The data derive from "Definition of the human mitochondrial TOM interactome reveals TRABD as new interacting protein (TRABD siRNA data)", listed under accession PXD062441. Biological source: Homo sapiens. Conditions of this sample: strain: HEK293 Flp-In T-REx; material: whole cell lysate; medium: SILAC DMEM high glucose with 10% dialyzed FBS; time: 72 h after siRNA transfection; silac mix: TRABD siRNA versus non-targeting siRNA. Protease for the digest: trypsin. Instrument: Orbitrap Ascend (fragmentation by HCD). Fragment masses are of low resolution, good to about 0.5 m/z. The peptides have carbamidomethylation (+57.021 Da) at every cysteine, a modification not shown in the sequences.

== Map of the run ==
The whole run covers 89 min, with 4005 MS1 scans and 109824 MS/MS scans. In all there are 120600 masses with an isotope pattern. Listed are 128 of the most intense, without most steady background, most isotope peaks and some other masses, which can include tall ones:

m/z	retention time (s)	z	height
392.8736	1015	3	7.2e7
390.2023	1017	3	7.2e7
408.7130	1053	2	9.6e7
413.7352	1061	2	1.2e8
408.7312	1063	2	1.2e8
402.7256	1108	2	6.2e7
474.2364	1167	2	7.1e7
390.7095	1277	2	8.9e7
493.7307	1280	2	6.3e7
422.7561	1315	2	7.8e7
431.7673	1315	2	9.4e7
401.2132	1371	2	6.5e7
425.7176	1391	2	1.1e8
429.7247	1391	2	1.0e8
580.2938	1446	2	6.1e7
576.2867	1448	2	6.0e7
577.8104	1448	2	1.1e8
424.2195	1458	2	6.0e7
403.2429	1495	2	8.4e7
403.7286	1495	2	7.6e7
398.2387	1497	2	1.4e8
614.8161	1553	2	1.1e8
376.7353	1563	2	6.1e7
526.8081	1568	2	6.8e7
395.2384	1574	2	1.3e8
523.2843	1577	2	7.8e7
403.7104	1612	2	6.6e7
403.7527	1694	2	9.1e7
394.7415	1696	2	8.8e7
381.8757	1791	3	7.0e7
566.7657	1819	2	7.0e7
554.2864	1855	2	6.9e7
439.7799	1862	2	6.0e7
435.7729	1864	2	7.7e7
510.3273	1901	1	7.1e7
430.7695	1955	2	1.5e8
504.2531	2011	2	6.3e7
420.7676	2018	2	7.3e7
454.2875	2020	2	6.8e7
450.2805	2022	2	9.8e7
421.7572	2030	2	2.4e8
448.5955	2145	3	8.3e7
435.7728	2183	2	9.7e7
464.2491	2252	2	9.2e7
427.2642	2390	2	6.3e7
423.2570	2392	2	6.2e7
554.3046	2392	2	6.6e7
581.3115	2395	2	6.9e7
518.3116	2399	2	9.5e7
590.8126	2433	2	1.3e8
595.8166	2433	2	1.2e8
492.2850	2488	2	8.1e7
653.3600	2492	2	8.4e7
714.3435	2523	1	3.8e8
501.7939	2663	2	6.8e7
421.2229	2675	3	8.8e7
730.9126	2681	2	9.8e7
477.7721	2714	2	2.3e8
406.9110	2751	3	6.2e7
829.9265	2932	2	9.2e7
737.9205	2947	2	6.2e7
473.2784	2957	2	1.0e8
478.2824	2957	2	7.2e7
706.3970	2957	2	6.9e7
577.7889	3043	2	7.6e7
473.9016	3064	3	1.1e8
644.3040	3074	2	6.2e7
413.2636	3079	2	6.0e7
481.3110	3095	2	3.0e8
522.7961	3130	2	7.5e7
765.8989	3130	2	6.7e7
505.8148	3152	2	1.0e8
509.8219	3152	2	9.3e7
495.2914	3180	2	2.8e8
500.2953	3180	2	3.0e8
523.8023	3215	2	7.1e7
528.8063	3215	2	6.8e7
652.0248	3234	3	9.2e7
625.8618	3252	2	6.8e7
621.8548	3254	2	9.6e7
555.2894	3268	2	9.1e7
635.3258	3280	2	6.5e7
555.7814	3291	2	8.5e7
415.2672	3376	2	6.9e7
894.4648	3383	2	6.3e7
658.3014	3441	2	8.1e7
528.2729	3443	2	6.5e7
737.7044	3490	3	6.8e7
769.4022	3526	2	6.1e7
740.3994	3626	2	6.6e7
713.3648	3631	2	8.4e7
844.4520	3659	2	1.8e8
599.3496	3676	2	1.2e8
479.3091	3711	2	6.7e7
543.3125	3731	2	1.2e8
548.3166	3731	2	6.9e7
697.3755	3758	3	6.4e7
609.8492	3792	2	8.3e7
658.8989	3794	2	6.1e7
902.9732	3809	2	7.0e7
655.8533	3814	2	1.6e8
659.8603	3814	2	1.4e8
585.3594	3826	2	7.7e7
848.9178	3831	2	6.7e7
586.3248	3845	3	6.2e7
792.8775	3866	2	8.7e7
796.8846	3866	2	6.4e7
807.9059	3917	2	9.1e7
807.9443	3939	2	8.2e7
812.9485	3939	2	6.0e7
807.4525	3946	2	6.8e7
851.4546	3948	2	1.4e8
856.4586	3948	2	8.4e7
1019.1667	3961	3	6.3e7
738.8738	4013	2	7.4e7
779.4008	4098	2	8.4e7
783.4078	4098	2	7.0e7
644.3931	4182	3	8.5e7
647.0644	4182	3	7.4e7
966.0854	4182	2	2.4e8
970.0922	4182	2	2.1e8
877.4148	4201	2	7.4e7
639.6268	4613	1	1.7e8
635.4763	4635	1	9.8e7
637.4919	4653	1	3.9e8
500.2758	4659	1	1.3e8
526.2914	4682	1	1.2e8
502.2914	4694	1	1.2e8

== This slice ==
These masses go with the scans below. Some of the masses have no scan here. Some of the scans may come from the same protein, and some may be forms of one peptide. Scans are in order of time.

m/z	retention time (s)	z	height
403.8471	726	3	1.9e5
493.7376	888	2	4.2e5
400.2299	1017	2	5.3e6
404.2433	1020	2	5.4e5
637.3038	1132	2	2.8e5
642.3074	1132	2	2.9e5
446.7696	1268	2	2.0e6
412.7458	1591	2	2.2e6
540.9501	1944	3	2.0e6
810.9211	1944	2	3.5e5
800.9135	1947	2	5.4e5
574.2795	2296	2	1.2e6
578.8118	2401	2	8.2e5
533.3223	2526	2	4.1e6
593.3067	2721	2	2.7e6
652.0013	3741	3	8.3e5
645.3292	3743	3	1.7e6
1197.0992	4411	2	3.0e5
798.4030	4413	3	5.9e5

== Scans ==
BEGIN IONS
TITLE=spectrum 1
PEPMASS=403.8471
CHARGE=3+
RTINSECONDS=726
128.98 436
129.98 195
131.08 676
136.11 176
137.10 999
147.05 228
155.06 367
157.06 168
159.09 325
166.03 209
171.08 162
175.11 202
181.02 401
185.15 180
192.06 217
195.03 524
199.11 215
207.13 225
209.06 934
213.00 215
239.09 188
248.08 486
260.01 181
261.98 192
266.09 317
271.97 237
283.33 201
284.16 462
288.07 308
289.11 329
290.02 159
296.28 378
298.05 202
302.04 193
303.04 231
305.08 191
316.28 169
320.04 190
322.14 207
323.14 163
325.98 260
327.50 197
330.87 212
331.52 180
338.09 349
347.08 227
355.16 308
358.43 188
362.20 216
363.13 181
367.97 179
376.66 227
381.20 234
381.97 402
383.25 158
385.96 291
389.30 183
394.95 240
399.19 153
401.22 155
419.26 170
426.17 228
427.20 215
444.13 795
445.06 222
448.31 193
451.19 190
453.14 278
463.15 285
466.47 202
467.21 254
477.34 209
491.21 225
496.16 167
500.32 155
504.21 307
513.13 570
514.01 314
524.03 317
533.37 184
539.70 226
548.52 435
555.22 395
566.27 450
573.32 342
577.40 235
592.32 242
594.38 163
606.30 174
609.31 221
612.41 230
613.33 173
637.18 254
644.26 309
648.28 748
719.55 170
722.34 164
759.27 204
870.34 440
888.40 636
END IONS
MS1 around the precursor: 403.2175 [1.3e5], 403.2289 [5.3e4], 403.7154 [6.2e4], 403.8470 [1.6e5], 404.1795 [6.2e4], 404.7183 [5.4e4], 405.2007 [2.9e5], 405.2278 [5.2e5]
Putative IDs: {"LAHEDAECEK(+8.01)": "confident"}
Identified fragments: y1-H2O at 137.10, y3 at 444.13, y7 at 888.40, y8 2+ at 513.13, y2 at 284.16, b5 at 566.27, y1 at 155.06, y4 at 573.32, y5 at 644.26, b6 at 637.18, y3 iso1 at 445.06, b3 at 322.14, y6 at 759.27, b4 at 451.19, b2 at 185.15, a2 at 157.06

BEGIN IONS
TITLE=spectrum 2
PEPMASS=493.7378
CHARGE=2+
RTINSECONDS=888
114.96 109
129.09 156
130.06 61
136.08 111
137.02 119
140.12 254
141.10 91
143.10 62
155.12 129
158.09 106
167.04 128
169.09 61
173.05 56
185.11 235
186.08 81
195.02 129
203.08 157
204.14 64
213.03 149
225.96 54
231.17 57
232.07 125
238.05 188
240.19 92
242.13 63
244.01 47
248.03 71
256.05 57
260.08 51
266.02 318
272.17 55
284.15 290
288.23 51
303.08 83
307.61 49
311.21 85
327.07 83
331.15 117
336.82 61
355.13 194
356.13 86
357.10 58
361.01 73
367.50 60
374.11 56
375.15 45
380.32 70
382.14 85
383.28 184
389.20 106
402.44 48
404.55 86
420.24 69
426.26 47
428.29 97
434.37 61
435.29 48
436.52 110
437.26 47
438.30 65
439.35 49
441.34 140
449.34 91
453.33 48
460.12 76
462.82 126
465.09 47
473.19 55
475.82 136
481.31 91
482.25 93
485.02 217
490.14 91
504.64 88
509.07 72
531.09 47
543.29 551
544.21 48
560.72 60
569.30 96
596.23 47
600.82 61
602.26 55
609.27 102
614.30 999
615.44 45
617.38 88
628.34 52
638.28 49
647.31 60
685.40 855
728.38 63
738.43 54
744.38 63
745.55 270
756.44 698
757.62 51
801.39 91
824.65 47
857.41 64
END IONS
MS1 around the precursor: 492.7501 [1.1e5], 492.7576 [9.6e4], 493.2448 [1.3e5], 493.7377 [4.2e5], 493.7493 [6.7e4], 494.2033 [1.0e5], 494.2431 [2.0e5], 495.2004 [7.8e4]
Putative IDs: {"ETAAACVEK(+8.01)": "confident"}
Identified fragments: y5 at 614.30, y6 at 685.40, y7 at 756.44, y4 at 543.29, y2 or b3-H2O at 284.15, p-H2O 2+ at 485.02, b4-H2O at 355.13, y3 at 383.28, a2 at 203.08, b2-H2O at 213.03, y1 at 155.12, y8 at 857.41, b2 at 231.17, y7-H2O at 738.43, y7 iso1 at 757.62, y4 iso1 at 544.21, y5-H2O at 596.23, b5-H2O at 426.26, y5 iso1 at 615.44

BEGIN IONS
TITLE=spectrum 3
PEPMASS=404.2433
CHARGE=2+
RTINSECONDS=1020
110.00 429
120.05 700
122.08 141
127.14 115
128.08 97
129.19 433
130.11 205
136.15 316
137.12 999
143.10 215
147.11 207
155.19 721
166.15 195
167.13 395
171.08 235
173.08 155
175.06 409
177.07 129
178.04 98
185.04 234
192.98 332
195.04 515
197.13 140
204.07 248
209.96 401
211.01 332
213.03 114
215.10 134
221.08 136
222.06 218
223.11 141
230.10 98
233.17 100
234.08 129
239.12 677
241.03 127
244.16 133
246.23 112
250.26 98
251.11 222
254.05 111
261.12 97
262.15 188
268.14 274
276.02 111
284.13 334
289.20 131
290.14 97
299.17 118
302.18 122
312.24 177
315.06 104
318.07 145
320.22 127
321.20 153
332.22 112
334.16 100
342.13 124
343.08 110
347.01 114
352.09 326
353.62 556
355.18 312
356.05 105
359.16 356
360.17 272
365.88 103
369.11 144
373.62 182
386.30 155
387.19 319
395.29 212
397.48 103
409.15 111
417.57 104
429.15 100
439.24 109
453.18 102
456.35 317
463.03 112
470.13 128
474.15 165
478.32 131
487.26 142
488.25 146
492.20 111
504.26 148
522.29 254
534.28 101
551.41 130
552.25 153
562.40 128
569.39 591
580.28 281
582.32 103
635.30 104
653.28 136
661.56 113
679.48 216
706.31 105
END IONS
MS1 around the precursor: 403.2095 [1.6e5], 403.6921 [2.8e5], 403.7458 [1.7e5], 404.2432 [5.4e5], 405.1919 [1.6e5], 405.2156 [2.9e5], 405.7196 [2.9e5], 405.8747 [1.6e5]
Putative IDs: {"THLTSLK(+8.01)": "confident"}
Identified fragments: y1-H2O at 137.12, y1 at 155.19, b2 at 239.12, y5 at 569.39, H immonium at 110.00, b3 at 352.09, y4 at 456.35, y3 at 355.18, y2 at 268.14, b5-H2O at 522.29, p-H2O 2+ at 395.29, b2-H2O at 221.08, b6 at 653.28, y6 at 706.31, y3 iso1 at 356.05, b4 at 453.18, b3-H2O at 334.16

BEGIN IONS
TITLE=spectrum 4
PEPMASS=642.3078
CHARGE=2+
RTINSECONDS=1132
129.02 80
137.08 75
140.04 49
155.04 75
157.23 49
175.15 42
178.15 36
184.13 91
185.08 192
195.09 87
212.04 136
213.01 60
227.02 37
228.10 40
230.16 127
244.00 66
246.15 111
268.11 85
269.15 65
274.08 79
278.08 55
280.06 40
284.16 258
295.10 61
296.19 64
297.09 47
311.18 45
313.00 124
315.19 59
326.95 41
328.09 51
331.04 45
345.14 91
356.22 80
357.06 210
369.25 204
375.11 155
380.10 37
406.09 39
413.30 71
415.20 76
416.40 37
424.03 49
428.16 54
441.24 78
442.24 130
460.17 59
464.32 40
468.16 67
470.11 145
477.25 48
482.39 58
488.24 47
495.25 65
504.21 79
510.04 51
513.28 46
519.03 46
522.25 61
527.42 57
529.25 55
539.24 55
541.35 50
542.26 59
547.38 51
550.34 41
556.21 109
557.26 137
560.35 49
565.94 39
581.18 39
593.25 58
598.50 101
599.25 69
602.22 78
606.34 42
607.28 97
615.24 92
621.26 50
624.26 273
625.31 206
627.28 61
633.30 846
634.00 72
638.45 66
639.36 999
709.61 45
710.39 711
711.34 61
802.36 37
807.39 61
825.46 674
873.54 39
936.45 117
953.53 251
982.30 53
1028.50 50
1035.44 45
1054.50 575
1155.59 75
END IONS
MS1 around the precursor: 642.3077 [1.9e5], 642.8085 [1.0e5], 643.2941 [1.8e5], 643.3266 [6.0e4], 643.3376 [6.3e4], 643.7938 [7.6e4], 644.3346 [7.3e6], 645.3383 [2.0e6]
Putative IDs: {"QTTQDAPEEVR(+10.01)": "confident"}
Identified fragments: y5 at 639.36, p-H2O 2+ at 633.30, y6 at 710.39, y7 at 825.46, y9 at 1054.50, y2 at 284.16, y8 at 953.53, y1 at 185.08, b5-NH3 at 557.26, b2-H2O at 212.04, b4-NH3 at 442.24, b2 at 230.16, y8-NH3 at 936.45, b5-H2O at 556.21, b4-H2O at 441.24, y10 at 1155.59, y3 at 413.30, y7-H2O at 807.39, y6 iso1 at 711.34, b6-H2O at 627.28, y4 at 542.26, y5-H2O at 621.26

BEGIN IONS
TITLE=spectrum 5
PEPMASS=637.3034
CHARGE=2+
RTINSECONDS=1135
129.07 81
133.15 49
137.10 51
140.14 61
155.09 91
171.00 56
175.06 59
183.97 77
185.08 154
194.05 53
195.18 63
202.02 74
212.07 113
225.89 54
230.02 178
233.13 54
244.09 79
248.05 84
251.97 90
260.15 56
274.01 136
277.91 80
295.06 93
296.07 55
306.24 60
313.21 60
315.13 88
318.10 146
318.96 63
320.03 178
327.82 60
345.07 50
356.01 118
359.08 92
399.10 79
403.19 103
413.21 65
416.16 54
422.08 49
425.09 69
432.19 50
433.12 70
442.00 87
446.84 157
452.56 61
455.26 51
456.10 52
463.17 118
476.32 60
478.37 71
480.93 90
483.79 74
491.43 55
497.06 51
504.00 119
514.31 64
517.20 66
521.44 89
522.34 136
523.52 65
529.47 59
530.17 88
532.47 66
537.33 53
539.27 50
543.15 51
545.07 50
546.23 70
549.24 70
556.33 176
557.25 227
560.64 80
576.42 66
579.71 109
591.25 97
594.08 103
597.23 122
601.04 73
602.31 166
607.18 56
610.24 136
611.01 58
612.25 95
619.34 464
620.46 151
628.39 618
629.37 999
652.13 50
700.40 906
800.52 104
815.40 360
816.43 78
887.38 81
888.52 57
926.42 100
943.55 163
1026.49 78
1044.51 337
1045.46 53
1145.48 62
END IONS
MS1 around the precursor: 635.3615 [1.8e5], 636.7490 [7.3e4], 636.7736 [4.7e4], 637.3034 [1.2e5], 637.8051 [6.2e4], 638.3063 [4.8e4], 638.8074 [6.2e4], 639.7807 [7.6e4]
Relative to scan 4, this peptide measures about 10.01 Da lighter. The peaks in common include scan 4's b2. Moved by the same mass: scan 4's y1 to 175.06, y3 to 403.19, y5 to 629.37, y6 to 700.40, y7 to 815.40.
Putative IDs: {"QTTQDAPEEVR": "confident"}
Identified fragments: y5 at 629.37, y6 at 700.40, p-H2O 2+ at 628.39, y7 at 815.40, y9 at 1044.51, b5-NH3 at 557.25, b2 at 230.02, b5-H2O at 556.33, y8 at 943.55, b2-H2O at 212.07, y3 at 403.19, y8-NH3 at 926.42, y5 2+ at 315.13, y9-H2O at 1026.49, y7 iso1 at 816.43, a5 at 546.23, y4-H2O at 514.31, y10 at 1145.48, b3-H2O at 313.21, y1 at 175.06, y9 iso1 at 1045.46

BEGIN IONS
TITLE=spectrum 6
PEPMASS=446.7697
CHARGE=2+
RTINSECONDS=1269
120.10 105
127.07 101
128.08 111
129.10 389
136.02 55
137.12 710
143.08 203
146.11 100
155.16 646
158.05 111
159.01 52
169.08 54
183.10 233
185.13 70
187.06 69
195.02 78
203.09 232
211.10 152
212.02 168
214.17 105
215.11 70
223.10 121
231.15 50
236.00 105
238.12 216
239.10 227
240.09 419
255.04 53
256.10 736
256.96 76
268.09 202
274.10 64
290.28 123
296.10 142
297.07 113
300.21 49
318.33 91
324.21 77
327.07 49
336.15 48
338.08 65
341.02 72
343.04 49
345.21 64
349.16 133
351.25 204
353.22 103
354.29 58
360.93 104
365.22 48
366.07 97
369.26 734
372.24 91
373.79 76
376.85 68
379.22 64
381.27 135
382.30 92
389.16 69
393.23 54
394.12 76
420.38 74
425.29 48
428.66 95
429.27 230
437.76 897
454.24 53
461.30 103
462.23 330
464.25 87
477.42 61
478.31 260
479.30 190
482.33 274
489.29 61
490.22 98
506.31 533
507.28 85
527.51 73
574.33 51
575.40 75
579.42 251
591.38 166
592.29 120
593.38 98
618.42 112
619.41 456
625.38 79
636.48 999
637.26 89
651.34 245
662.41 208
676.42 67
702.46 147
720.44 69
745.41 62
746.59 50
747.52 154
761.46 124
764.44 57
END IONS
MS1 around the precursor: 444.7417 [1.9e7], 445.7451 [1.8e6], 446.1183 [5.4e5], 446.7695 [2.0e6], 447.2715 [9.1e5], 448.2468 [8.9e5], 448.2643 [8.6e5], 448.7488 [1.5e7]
Putative IDs: {"QQGPILTK(+8.01)": "confident"}
Identified fragments: y6 at 636.48, p-H2O 2+ at 437.76, y2 at 256.10, y3 at 369.26, y1-H2O at 137.12, y1 at 155.16, b5-H2O at 506.31, b6-H2O or y6-NH3 at 619.41, b2-NH3 at 240.09, y4 at 482.33, y5 at 579.42, b2-H2O at 239.10, y3-H2O at 351.25, b3-H2O at 296.10, y5 2+ at 290.28, y6-H2O at 618.42, b4-NH3 at 394.12, b7-H2O at 720.44, y7 at 764.44, b4-H2O at 393.23

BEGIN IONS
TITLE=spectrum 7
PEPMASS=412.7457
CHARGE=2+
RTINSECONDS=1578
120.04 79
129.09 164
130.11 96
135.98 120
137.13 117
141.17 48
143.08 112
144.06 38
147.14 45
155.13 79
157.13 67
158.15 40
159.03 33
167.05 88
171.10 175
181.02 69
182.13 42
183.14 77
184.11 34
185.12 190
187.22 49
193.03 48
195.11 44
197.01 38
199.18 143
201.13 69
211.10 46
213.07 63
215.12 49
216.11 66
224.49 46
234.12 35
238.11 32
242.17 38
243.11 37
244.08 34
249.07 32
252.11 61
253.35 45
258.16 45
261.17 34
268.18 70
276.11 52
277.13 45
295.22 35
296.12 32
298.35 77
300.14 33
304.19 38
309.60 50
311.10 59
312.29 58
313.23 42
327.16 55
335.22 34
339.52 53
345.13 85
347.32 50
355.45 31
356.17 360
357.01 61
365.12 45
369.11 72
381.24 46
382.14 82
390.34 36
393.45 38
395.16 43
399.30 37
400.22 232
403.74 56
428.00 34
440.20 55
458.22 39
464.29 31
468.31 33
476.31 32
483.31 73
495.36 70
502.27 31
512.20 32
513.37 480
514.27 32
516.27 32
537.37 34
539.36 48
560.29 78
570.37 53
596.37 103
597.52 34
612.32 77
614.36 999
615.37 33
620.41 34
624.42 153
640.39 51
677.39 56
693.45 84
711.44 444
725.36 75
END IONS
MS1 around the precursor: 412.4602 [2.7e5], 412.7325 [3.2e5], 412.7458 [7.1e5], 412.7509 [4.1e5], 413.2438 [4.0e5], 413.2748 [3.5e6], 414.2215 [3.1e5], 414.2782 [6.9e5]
Putative IDs: {"LPTISQR(+10.01)": "confident"}
Identified fragments: y5 at 614.36, y4 at 513.37, y6 at 711.44, y6 2+ at 356.17, y3 at 400.22, y1 at 185.12, y5-H2O at 596.37, y1-H2O at 167.05, y6-H2O at 693.45, y3-H2O at 382.14, a2 at 183.14, b6 at 640.39, b2 at 211.10, y2 at 313.23, y5-H2O iso1 at 597.52, y5 iso1 at 615.37, y4 iso1 at 514.27

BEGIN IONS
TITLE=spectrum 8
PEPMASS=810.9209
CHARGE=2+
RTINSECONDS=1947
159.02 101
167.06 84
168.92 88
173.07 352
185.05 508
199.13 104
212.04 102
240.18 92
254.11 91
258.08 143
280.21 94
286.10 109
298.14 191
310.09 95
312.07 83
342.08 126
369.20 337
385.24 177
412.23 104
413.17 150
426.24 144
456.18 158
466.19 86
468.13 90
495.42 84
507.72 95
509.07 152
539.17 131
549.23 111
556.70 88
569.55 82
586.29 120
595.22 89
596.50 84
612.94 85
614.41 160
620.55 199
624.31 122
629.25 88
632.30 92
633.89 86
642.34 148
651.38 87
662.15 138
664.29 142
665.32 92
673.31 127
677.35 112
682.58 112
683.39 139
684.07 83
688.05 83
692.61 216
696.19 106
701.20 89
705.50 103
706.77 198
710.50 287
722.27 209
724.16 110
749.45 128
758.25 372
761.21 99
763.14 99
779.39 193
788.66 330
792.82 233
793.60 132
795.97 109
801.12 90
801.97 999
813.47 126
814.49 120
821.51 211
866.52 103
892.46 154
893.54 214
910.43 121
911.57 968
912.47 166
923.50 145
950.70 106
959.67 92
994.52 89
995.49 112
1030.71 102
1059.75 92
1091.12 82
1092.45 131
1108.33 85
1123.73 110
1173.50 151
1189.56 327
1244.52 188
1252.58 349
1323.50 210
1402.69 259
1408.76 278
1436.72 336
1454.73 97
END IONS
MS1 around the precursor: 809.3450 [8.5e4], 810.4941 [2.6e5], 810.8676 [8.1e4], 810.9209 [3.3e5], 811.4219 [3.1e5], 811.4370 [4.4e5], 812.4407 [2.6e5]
Putative IDs: {"SIGTANR(+10.01)PMGAGEALR(+10.01)": "confident"}
Identified fragments: p-H2O 2+ at 801.97, y9 at 911.57, y1 at 185.05, a2 at 173.07, b13 at 1252.58, y3 at 369.20, b15 at 1436.72, y14-H2O at 1402.69, y2 at 298.14, y9 iso1 at 912.47, y9 2+ at 456.18, b3 at 258.08, y7 at 683.39, b10 at 995.49, b5-H2O at 412.23, y2-H2O at 280.21, b3-H2O at 240.18, y1-H2O at 167.06, y11 2+ at 596.50

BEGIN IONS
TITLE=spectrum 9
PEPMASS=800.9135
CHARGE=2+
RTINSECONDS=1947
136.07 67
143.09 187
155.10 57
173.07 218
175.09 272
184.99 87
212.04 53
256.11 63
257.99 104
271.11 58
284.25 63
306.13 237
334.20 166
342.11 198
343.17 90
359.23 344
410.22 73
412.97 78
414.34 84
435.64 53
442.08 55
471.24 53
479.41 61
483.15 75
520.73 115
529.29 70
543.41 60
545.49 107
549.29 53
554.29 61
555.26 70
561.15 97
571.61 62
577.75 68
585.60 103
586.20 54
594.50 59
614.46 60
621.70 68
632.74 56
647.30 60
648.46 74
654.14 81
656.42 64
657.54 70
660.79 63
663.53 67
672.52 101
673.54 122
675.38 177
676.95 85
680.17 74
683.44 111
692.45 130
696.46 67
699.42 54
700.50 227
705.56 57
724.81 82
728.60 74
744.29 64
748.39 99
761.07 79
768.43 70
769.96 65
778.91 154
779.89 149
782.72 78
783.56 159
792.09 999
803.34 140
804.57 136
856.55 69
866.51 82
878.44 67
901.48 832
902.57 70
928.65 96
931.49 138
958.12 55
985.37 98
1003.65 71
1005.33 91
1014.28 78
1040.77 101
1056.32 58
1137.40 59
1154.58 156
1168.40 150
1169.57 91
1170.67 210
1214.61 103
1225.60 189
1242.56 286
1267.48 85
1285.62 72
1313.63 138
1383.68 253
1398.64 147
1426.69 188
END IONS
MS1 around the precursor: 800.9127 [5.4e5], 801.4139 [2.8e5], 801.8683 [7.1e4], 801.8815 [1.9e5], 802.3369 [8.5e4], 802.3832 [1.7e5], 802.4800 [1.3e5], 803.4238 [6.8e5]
Putative IDs: {"SIGTANRPMGAGEALR": "confident"}
Identified fragments: p-H2O 2+ at 792.09, y9 at 901.48, y3 or b4 at 359.23, b13 or y12 at 1242.56, y1 at 175.09, y14-NH3 at 1383.68, b7 at 700.50, a2 at 173.07, y3-NH3 or b4-NH3 at 342.11, y12-NH3 or b13-NH3 at 1225.60, b15 at 1426.69, y11-NH3 at 1154.58, b14 at 1313.63, b7-NH3 at 683.44, b3 at 257.99, a13 at 1214.61, y13 2+ at 672.52, b10 at 985.37, a14 at 1285.62, y9 iso1 at 902.57, y2-NH3 at 271.11, y4-NH3 at 471.24

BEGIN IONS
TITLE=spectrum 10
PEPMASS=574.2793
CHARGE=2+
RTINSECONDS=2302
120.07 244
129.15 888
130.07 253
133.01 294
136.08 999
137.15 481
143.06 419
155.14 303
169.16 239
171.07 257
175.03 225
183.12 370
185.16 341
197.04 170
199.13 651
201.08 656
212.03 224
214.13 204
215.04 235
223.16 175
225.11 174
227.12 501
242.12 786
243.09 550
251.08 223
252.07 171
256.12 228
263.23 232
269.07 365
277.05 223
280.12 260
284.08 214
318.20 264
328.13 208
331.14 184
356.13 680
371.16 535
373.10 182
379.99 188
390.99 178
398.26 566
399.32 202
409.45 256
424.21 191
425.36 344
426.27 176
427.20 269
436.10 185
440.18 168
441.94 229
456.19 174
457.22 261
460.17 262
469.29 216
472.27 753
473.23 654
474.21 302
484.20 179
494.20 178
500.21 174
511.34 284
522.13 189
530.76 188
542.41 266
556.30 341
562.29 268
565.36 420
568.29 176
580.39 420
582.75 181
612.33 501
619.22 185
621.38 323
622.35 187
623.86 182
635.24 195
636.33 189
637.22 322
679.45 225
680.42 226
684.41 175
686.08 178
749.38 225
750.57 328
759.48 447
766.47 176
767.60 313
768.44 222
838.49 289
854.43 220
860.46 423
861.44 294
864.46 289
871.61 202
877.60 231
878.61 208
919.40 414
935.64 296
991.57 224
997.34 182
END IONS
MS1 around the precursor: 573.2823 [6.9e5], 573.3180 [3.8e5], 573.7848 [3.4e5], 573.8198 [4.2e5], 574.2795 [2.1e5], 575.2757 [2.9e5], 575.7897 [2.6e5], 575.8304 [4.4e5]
Putative IDs: {"EVCFTIENK(+8.01)": "confident"}
Identified fragments: a2 at 201.08, y3 at 398.26, b3-H2O at 371.16, y5 at 612.33, y6 at 759.48, p-H2O 2+ at 565.36, y7 at 919.40, y2 at 269.07, b5 at 637.22, y1 at 155.14, y4 at 511.34, F immonium at 120.07, y2-H2O at 251.08, y3 iso1 at 399.32, b5-H2O at 619.22

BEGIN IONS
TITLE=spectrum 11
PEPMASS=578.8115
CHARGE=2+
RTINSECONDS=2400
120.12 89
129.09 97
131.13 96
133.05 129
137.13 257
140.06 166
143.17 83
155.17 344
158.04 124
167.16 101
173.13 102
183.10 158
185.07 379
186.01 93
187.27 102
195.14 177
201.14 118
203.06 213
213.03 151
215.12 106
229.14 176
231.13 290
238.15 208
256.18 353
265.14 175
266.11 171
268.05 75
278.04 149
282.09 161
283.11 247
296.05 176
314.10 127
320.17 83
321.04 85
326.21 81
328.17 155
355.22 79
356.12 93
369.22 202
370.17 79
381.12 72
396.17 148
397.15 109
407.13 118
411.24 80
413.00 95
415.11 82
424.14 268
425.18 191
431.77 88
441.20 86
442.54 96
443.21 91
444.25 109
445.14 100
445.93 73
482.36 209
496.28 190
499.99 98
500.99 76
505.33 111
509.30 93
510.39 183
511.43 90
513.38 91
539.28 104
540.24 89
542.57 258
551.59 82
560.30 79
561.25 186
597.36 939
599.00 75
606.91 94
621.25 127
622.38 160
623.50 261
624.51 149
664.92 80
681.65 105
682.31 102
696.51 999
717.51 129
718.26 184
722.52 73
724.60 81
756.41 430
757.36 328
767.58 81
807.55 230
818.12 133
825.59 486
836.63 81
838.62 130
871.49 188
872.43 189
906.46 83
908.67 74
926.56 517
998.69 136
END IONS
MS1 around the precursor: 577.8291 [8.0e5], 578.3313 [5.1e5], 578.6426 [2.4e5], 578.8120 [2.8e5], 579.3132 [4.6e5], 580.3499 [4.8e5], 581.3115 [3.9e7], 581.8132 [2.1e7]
Putative IDs: {"ETTEVDLLTK(+8.01)": "confident"}
Identified fragments: y6 at 696.51, y5 at 597.36, y8 at 926.56, y7 at 825.59, y2 at 256.18, y1 at 155.17, b2 at 231.13, y1-H2O at 137.13, a2 at 203.06, y4 at 482.36, y2-H2O at 238.15, y3 at 369.22, b2-H2O at 213.03, b3-H2O at 314.10, b4-H2O at 443.21, b5 at 560.30, y8-H2O at 908.67

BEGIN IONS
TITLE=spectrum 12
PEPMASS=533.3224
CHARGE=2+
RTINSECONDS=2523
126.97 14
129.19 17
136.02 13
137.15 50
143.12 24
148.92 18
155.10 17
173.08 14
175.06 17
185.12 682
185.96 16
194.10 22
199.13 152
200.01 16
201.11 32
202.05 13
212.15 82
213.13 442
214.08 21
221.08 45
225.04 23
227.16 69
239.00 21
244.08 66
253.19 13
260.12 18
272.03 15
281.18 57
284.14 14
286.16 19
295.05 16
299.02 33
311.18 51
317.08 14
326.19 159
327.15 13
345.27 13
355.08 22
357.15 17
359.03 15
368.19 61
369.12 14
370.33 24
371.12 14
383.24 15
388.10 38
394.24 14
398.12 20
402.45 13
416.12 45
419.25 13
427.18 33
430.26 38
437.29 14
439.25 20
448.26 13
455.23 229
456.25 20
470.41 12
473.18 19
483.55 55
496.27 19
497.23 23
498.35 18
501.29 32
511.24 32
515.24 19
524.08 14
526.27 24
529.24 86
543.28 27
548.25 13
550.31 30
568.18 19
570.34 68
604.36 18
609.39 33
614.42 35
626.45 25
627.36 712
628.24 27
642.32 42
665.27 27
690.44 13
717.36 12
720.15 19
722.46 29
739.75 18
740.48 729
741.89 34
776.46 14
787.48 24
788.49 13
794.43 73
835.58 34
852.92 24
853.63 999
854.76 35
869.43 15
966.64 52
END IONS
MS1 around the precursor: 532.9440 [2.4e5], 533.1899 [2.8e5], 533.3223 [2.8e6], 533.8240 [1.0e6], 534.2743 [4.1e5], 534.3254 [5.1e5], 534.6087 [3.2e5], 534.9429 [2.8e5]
Putative IDs: {"VIILGDSGVGK(+8.01)": "confident"}
Identified fragments: y9 at 853.63, y8 at 740.48, y7 at 627.36, a2 at 185.12, b2 at 213.13, y5 at 455.23, b3 at 326.19, y2 at 212.15, y6 at 570.34, y4 at 368.19, y10 at 966.64, y3 at 311.18, y1-H2O at 137.15, y9 iso1 at 854.76, y7-H2O at 609.39, y8-H2O at 722.46, y7 iso1 at 628.24, y2-H2O at 194.10, y5 iso1 at 456.25, y4 iso1 at 369.12

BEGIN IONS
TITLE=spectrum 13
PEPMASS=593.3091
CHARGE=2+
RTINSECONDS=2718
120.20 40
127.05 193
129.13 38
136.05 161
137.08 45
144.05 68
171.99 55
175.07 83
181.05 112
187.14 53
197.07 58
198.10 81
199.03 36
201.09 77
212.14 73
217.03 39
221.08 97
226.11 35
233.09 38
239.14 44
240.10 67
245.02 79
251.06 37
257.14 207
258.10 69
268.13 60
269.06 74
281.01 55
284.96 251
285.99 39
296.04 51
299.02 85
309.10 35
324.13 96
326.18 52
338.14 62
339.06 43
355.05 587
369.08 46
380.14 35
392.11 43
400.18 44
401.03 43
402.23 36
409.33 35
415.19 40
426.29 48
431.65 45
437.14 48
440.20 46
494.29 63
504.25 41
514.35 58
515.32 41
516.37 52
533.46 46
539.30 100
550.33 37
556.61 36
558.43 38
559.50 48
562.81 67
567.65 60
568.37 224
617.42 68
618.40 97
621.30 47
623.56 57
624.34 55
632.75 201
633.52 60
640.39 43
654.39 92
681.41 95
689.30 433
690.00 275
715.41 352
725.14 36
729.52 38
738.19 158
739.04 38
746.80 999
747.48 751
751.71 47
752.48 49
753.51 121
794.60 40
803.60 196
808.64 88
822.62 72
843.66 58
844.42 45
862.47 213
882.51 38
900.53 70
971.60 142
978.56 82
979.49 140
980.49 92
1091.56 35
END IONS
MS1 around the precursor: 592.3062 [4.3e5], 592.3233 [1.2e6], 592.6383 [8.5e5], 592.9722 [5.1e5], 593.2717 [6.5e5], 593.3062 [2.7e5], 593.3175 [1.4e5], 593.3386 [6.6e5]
Putative IDs: {"DEFLIQASPR(+10.01)": "probable"}
Identified fragments: y5 2+ at 284.96, y5 at 568.37, b5 at 618.40, y6 at 681.41, b2 at 245.02, y4 at 440.20, b3 at 392.11, F immonium at 120.20, y7 at 794.60, y5-H2O at 550.33

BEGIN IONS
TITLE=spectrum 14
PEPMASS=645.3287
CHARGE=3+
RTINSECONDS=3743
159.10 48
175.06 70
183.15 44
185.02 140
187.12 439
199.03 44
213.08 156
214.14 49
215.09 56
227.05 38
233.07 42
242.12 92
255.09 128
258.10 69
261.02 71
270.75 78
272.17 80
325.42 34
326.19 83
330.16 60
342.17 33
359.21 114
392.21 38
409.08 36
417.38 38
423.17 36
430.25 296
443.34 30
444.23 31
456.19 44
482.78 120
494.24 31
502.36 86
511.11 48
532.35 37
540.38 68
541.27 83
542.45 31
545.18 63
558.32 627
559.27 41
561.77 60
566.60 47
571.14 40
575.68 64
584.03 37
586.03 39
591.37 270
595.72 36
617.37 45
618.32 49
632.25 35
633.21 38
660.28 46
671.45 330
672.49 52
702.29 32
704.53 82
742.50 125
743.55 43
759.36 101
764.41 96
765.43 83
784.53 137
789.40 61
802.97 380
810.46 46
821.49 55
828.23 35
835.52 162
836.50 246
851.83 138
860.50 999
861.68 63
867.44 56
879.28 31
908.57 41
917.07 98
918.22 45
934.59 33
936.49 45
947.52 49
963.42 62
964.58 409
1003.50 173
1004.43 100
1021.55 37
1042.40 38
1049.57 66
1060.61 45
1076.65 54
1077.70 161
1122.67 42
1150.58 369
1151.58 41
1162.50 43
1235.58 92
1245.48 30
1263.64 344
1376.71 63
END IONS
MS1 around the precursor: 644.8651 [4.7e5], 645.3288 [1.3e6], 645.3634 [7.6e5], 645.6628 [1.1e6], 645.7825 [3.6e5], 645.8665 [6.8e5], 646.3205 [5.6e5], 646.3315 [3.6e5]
Putative IDs: {"TLDSWRDEFLIQASPR": "confident"}
Identified fragments: y14 2+ at 860.50, y5 at 558.32, a2 at 187.12, y13 2+ at 802.97, b9 at 1150.58, b10 at 1263.64, y6 at 671.45, y4 at 430.25, b8 at 1003.50, y7 at 784.53, y2-NH3 at 255.09, y3 at 359.21, b6 or y12 2+ at 759.36, b8 iso1 at 1004.43, y15 2+ at 917.07, b8 2+ at 502.36, y5-NH3 at 541.27, y2 at 272.17, y1 at 175.06, y5-H2O at 540.38, b11 at 1376.71, b3 at 330.16, b2 at 215.09, y6 iso1 at 672.49, W immonium at 159.10, y9 at 1060.61, b9 iso1 at 1151.58, y5 iso1 at 559.27, b4 at 417.38, y3-NH3 at 342.17, y5-NH3 iso1 at 542.45

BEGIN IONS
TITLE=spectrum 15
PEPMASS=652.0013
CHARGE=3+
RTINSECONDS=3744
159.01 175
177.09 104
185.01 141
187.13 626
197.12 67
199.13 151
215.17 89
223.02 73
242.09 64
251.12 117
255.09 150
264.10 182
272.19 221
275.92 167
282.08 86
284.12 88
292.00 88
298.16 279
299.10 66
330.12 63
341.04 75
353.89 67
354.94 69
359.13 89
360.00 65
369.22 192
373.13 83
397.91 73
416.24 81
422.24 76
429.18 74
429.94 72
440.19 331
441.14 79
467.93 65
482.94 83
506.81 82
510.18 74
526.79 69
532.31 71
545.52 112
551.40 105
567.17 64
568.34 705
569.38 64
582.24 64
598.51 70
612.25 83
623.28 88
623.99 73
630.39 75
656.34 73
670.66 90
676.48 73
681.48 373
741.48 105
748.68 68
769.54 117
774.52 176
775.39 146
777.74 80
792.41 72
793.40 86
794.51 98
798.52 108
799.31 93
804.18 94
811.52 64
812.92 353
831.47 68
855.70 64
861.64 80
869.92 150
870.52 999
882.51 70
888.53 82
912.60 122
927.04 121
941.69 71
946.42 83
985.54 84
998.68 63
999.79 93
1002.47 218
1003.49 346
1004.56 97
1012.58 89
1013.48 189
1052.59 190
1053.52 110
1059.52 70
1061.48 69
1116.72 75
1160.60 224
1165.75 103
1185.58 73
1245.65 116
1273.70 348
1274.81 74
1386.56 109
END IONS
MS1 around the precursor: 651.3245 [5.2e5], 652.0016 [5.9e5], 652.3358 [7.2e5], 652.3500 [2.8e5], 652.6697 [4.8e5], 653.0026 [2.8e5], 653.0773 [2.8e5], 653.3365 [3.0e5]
Against scan 14, the neutral mass is about 20.02 Da heavier. Recurring here: that scan's b2 and b3. Moved by the same mass, divided by the ion's charge: that scan's y13 2+ to 812.92, y14 2+ to 870.52, y15 2+ to 927.04.
Putative IDs: {"TLDSWR(+10.01)DEFLIQASPR(+10.01)": "confident"}
Identified fragments: y14 2+ at 870.52, y5 at 568.34, a2 at 187.13, y6 at 681.48, y13 2+ at 812.92, b10 at 1273.70, y4 at 440.19, b9 at 1160.60, y3 at 369.22, b8 at 1013.48, y2-H2O at 264.10, W immonium at 159.01, y1 at 185.01, y15 2+ at 927.04, y12 2+ or b6 at 769.54, b11 at 1386.56, y5-NH3 at 551.40, y7 at 794.51, b2 at 215.17, b13 2+ at 793.40, y2 at 282.08, y14-H2O 2+ at 861.64, y4 iso1 at 441.14, y4-H2O at 422.24, b10 iso1 at 1274.81, y7 2+ at 397.91, y10 at 1185.58, y11 2+ at 676.48, y8 at 941.69, b2-H2O at 197.12, y5 iso1 at 569.38, b3 at 330.12

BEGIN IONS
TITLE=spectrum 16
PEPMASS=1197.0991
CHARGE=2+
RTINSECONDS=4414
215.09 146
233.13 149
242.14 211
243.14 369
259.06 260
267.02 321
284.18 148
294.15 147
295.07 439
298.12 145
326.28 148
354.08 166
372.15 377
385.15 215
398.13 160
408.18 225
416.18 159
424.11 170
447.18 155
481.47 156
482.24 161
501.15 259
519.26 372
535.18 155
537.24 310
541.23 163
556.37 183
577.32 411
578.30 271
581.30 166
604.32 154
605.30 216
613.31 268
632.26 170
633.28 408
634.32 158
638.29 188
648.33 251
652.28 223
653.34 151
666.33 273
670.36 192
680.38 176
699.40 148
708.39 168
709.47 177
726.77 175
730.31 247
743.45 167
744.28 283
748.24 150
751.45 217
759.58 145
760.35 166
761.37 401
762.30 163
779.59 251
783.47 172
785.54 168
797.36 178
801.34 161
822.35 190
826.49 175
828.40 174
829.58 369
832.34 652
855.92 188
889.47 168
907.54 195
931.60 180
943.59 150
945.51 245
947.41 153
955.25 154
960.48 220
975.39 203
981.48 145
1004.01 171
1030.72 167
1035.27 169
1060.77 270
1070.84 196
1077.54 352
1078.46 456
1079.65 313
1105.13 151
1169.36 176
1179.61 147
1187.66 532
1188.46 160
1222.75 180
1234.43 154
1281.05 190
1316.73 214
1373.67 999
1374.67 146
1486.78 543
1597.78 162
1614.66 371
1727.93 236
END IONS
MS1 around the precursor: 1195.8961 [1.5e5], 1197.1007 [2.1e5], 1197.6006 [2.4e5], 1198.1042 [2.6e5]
Putative IDs: {"FFLEEIQLGEELLAQGEYEK(+8.01)": "confident"}
Identified fragments: y12 at 1373.67, y7 at 832.34, y13 at 1486.78, y10 at 1187.66, b2 at 295.07, y5 at 633.28, y6 at 761.37, b4-H2O at 519.26, y14 at 1614.66, b9 at 1077.54, a2 at 267.02, b4 at 537.24, y6-NH3 at 744.28, b5 at 666.33, b5-H2O at 648.33, y8 at 945.51, y15 at 1727.93, b3 at 408.18, a6 at 751.45, y11 at 1316.73, b7 at 907.54, a5 at 638.29, b7-H2O at 889.47, y6 iso1 at 762.30, y14-NH3 at 1597.78, y5 iso1 at 634.32, y3 at 447.18, y2 at 284.18, y12 iso1 at 1374.67

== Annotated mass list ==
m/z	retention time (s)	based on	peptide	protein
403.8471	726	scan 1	LAHEDAECEK(+8.01)	ABCF2
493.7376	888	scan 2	ETAAACVEK(+8.01)	TSN
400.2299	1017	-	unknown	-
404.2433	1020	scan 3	THLTSLK(+8.01)	TSN
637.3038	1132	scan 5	QTTQDAPEEVR	CWC15
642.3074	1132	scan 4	QTTQDAPEEVR(+10.01)	CWC15
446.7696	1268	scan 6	QQGPILTK(+8.01)	a variant or close relative of ILF3
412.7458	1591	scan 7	LPTISQR(+10.01)	TOMM20
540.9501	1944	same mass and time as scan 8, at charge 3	SIGTANR(+10.01)PMGAGEALR(+10.01)	ILF3
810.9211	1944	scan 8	SIGTANR(+10.01)PMGAGEALR(+10.01)	ILF3
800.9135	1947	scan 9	SIGTANRPMGAGEALR	ILF3
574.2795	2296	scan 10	EVCFTIENK(+8.01)	SND1
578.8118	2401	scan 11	ETTEVDLLTK(+8.01)	ABCF2
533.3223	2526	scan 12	VIILGDSGVGK(+8.01)	RAB7A
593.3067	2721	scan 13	DEFLIQASPR(+10.01)	RAB7A
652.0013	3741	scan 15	TLDSWR(+10.01)DEFLIQASPR(+10.01)	RAB7A
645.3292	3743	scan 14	TLDSWRDEFLIQASPR	RAB7A
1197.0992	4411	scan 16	FFLEEIQLGEELLAQGEYEK(+8.01)	TOMM20
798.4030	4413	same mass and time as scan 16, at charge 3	FFLEEIQLGEELLAQGEYEK(+8.01)	TOMM20

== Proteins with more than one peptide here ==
- Scans 1 and 11: 2 peptides of ATP-binding cassette sub-family F member 2 (ABCF2, Q9UG63). These scans cover residues 49-58 and 179-188 of its 623 residues.
- Scans 2 and 3: 2 peptides of Translin (TSN, Q15631). These scans cover residues 70-76 and 220-228 of its 228 residues.
- Scans 6, 8 and 9: 2 peptides of Interleukin enhancer-binding factor 3 (ILF3, Q12906) or of its close relatives.
- Scans 7 and 16: 2 peptides of Mitochondrial import receptor subunit TOM20 homolog (TOMM20, Q15388). These scans cover residues 69-88 and 126-132 of its 145 residues.
- Scans 12, 13, 14 and 15: 3 peptides of Ras-related protein Rab-7a (RAB7A, P51149). These scans cover residues 11-21 and 98-113 of its 207 residues.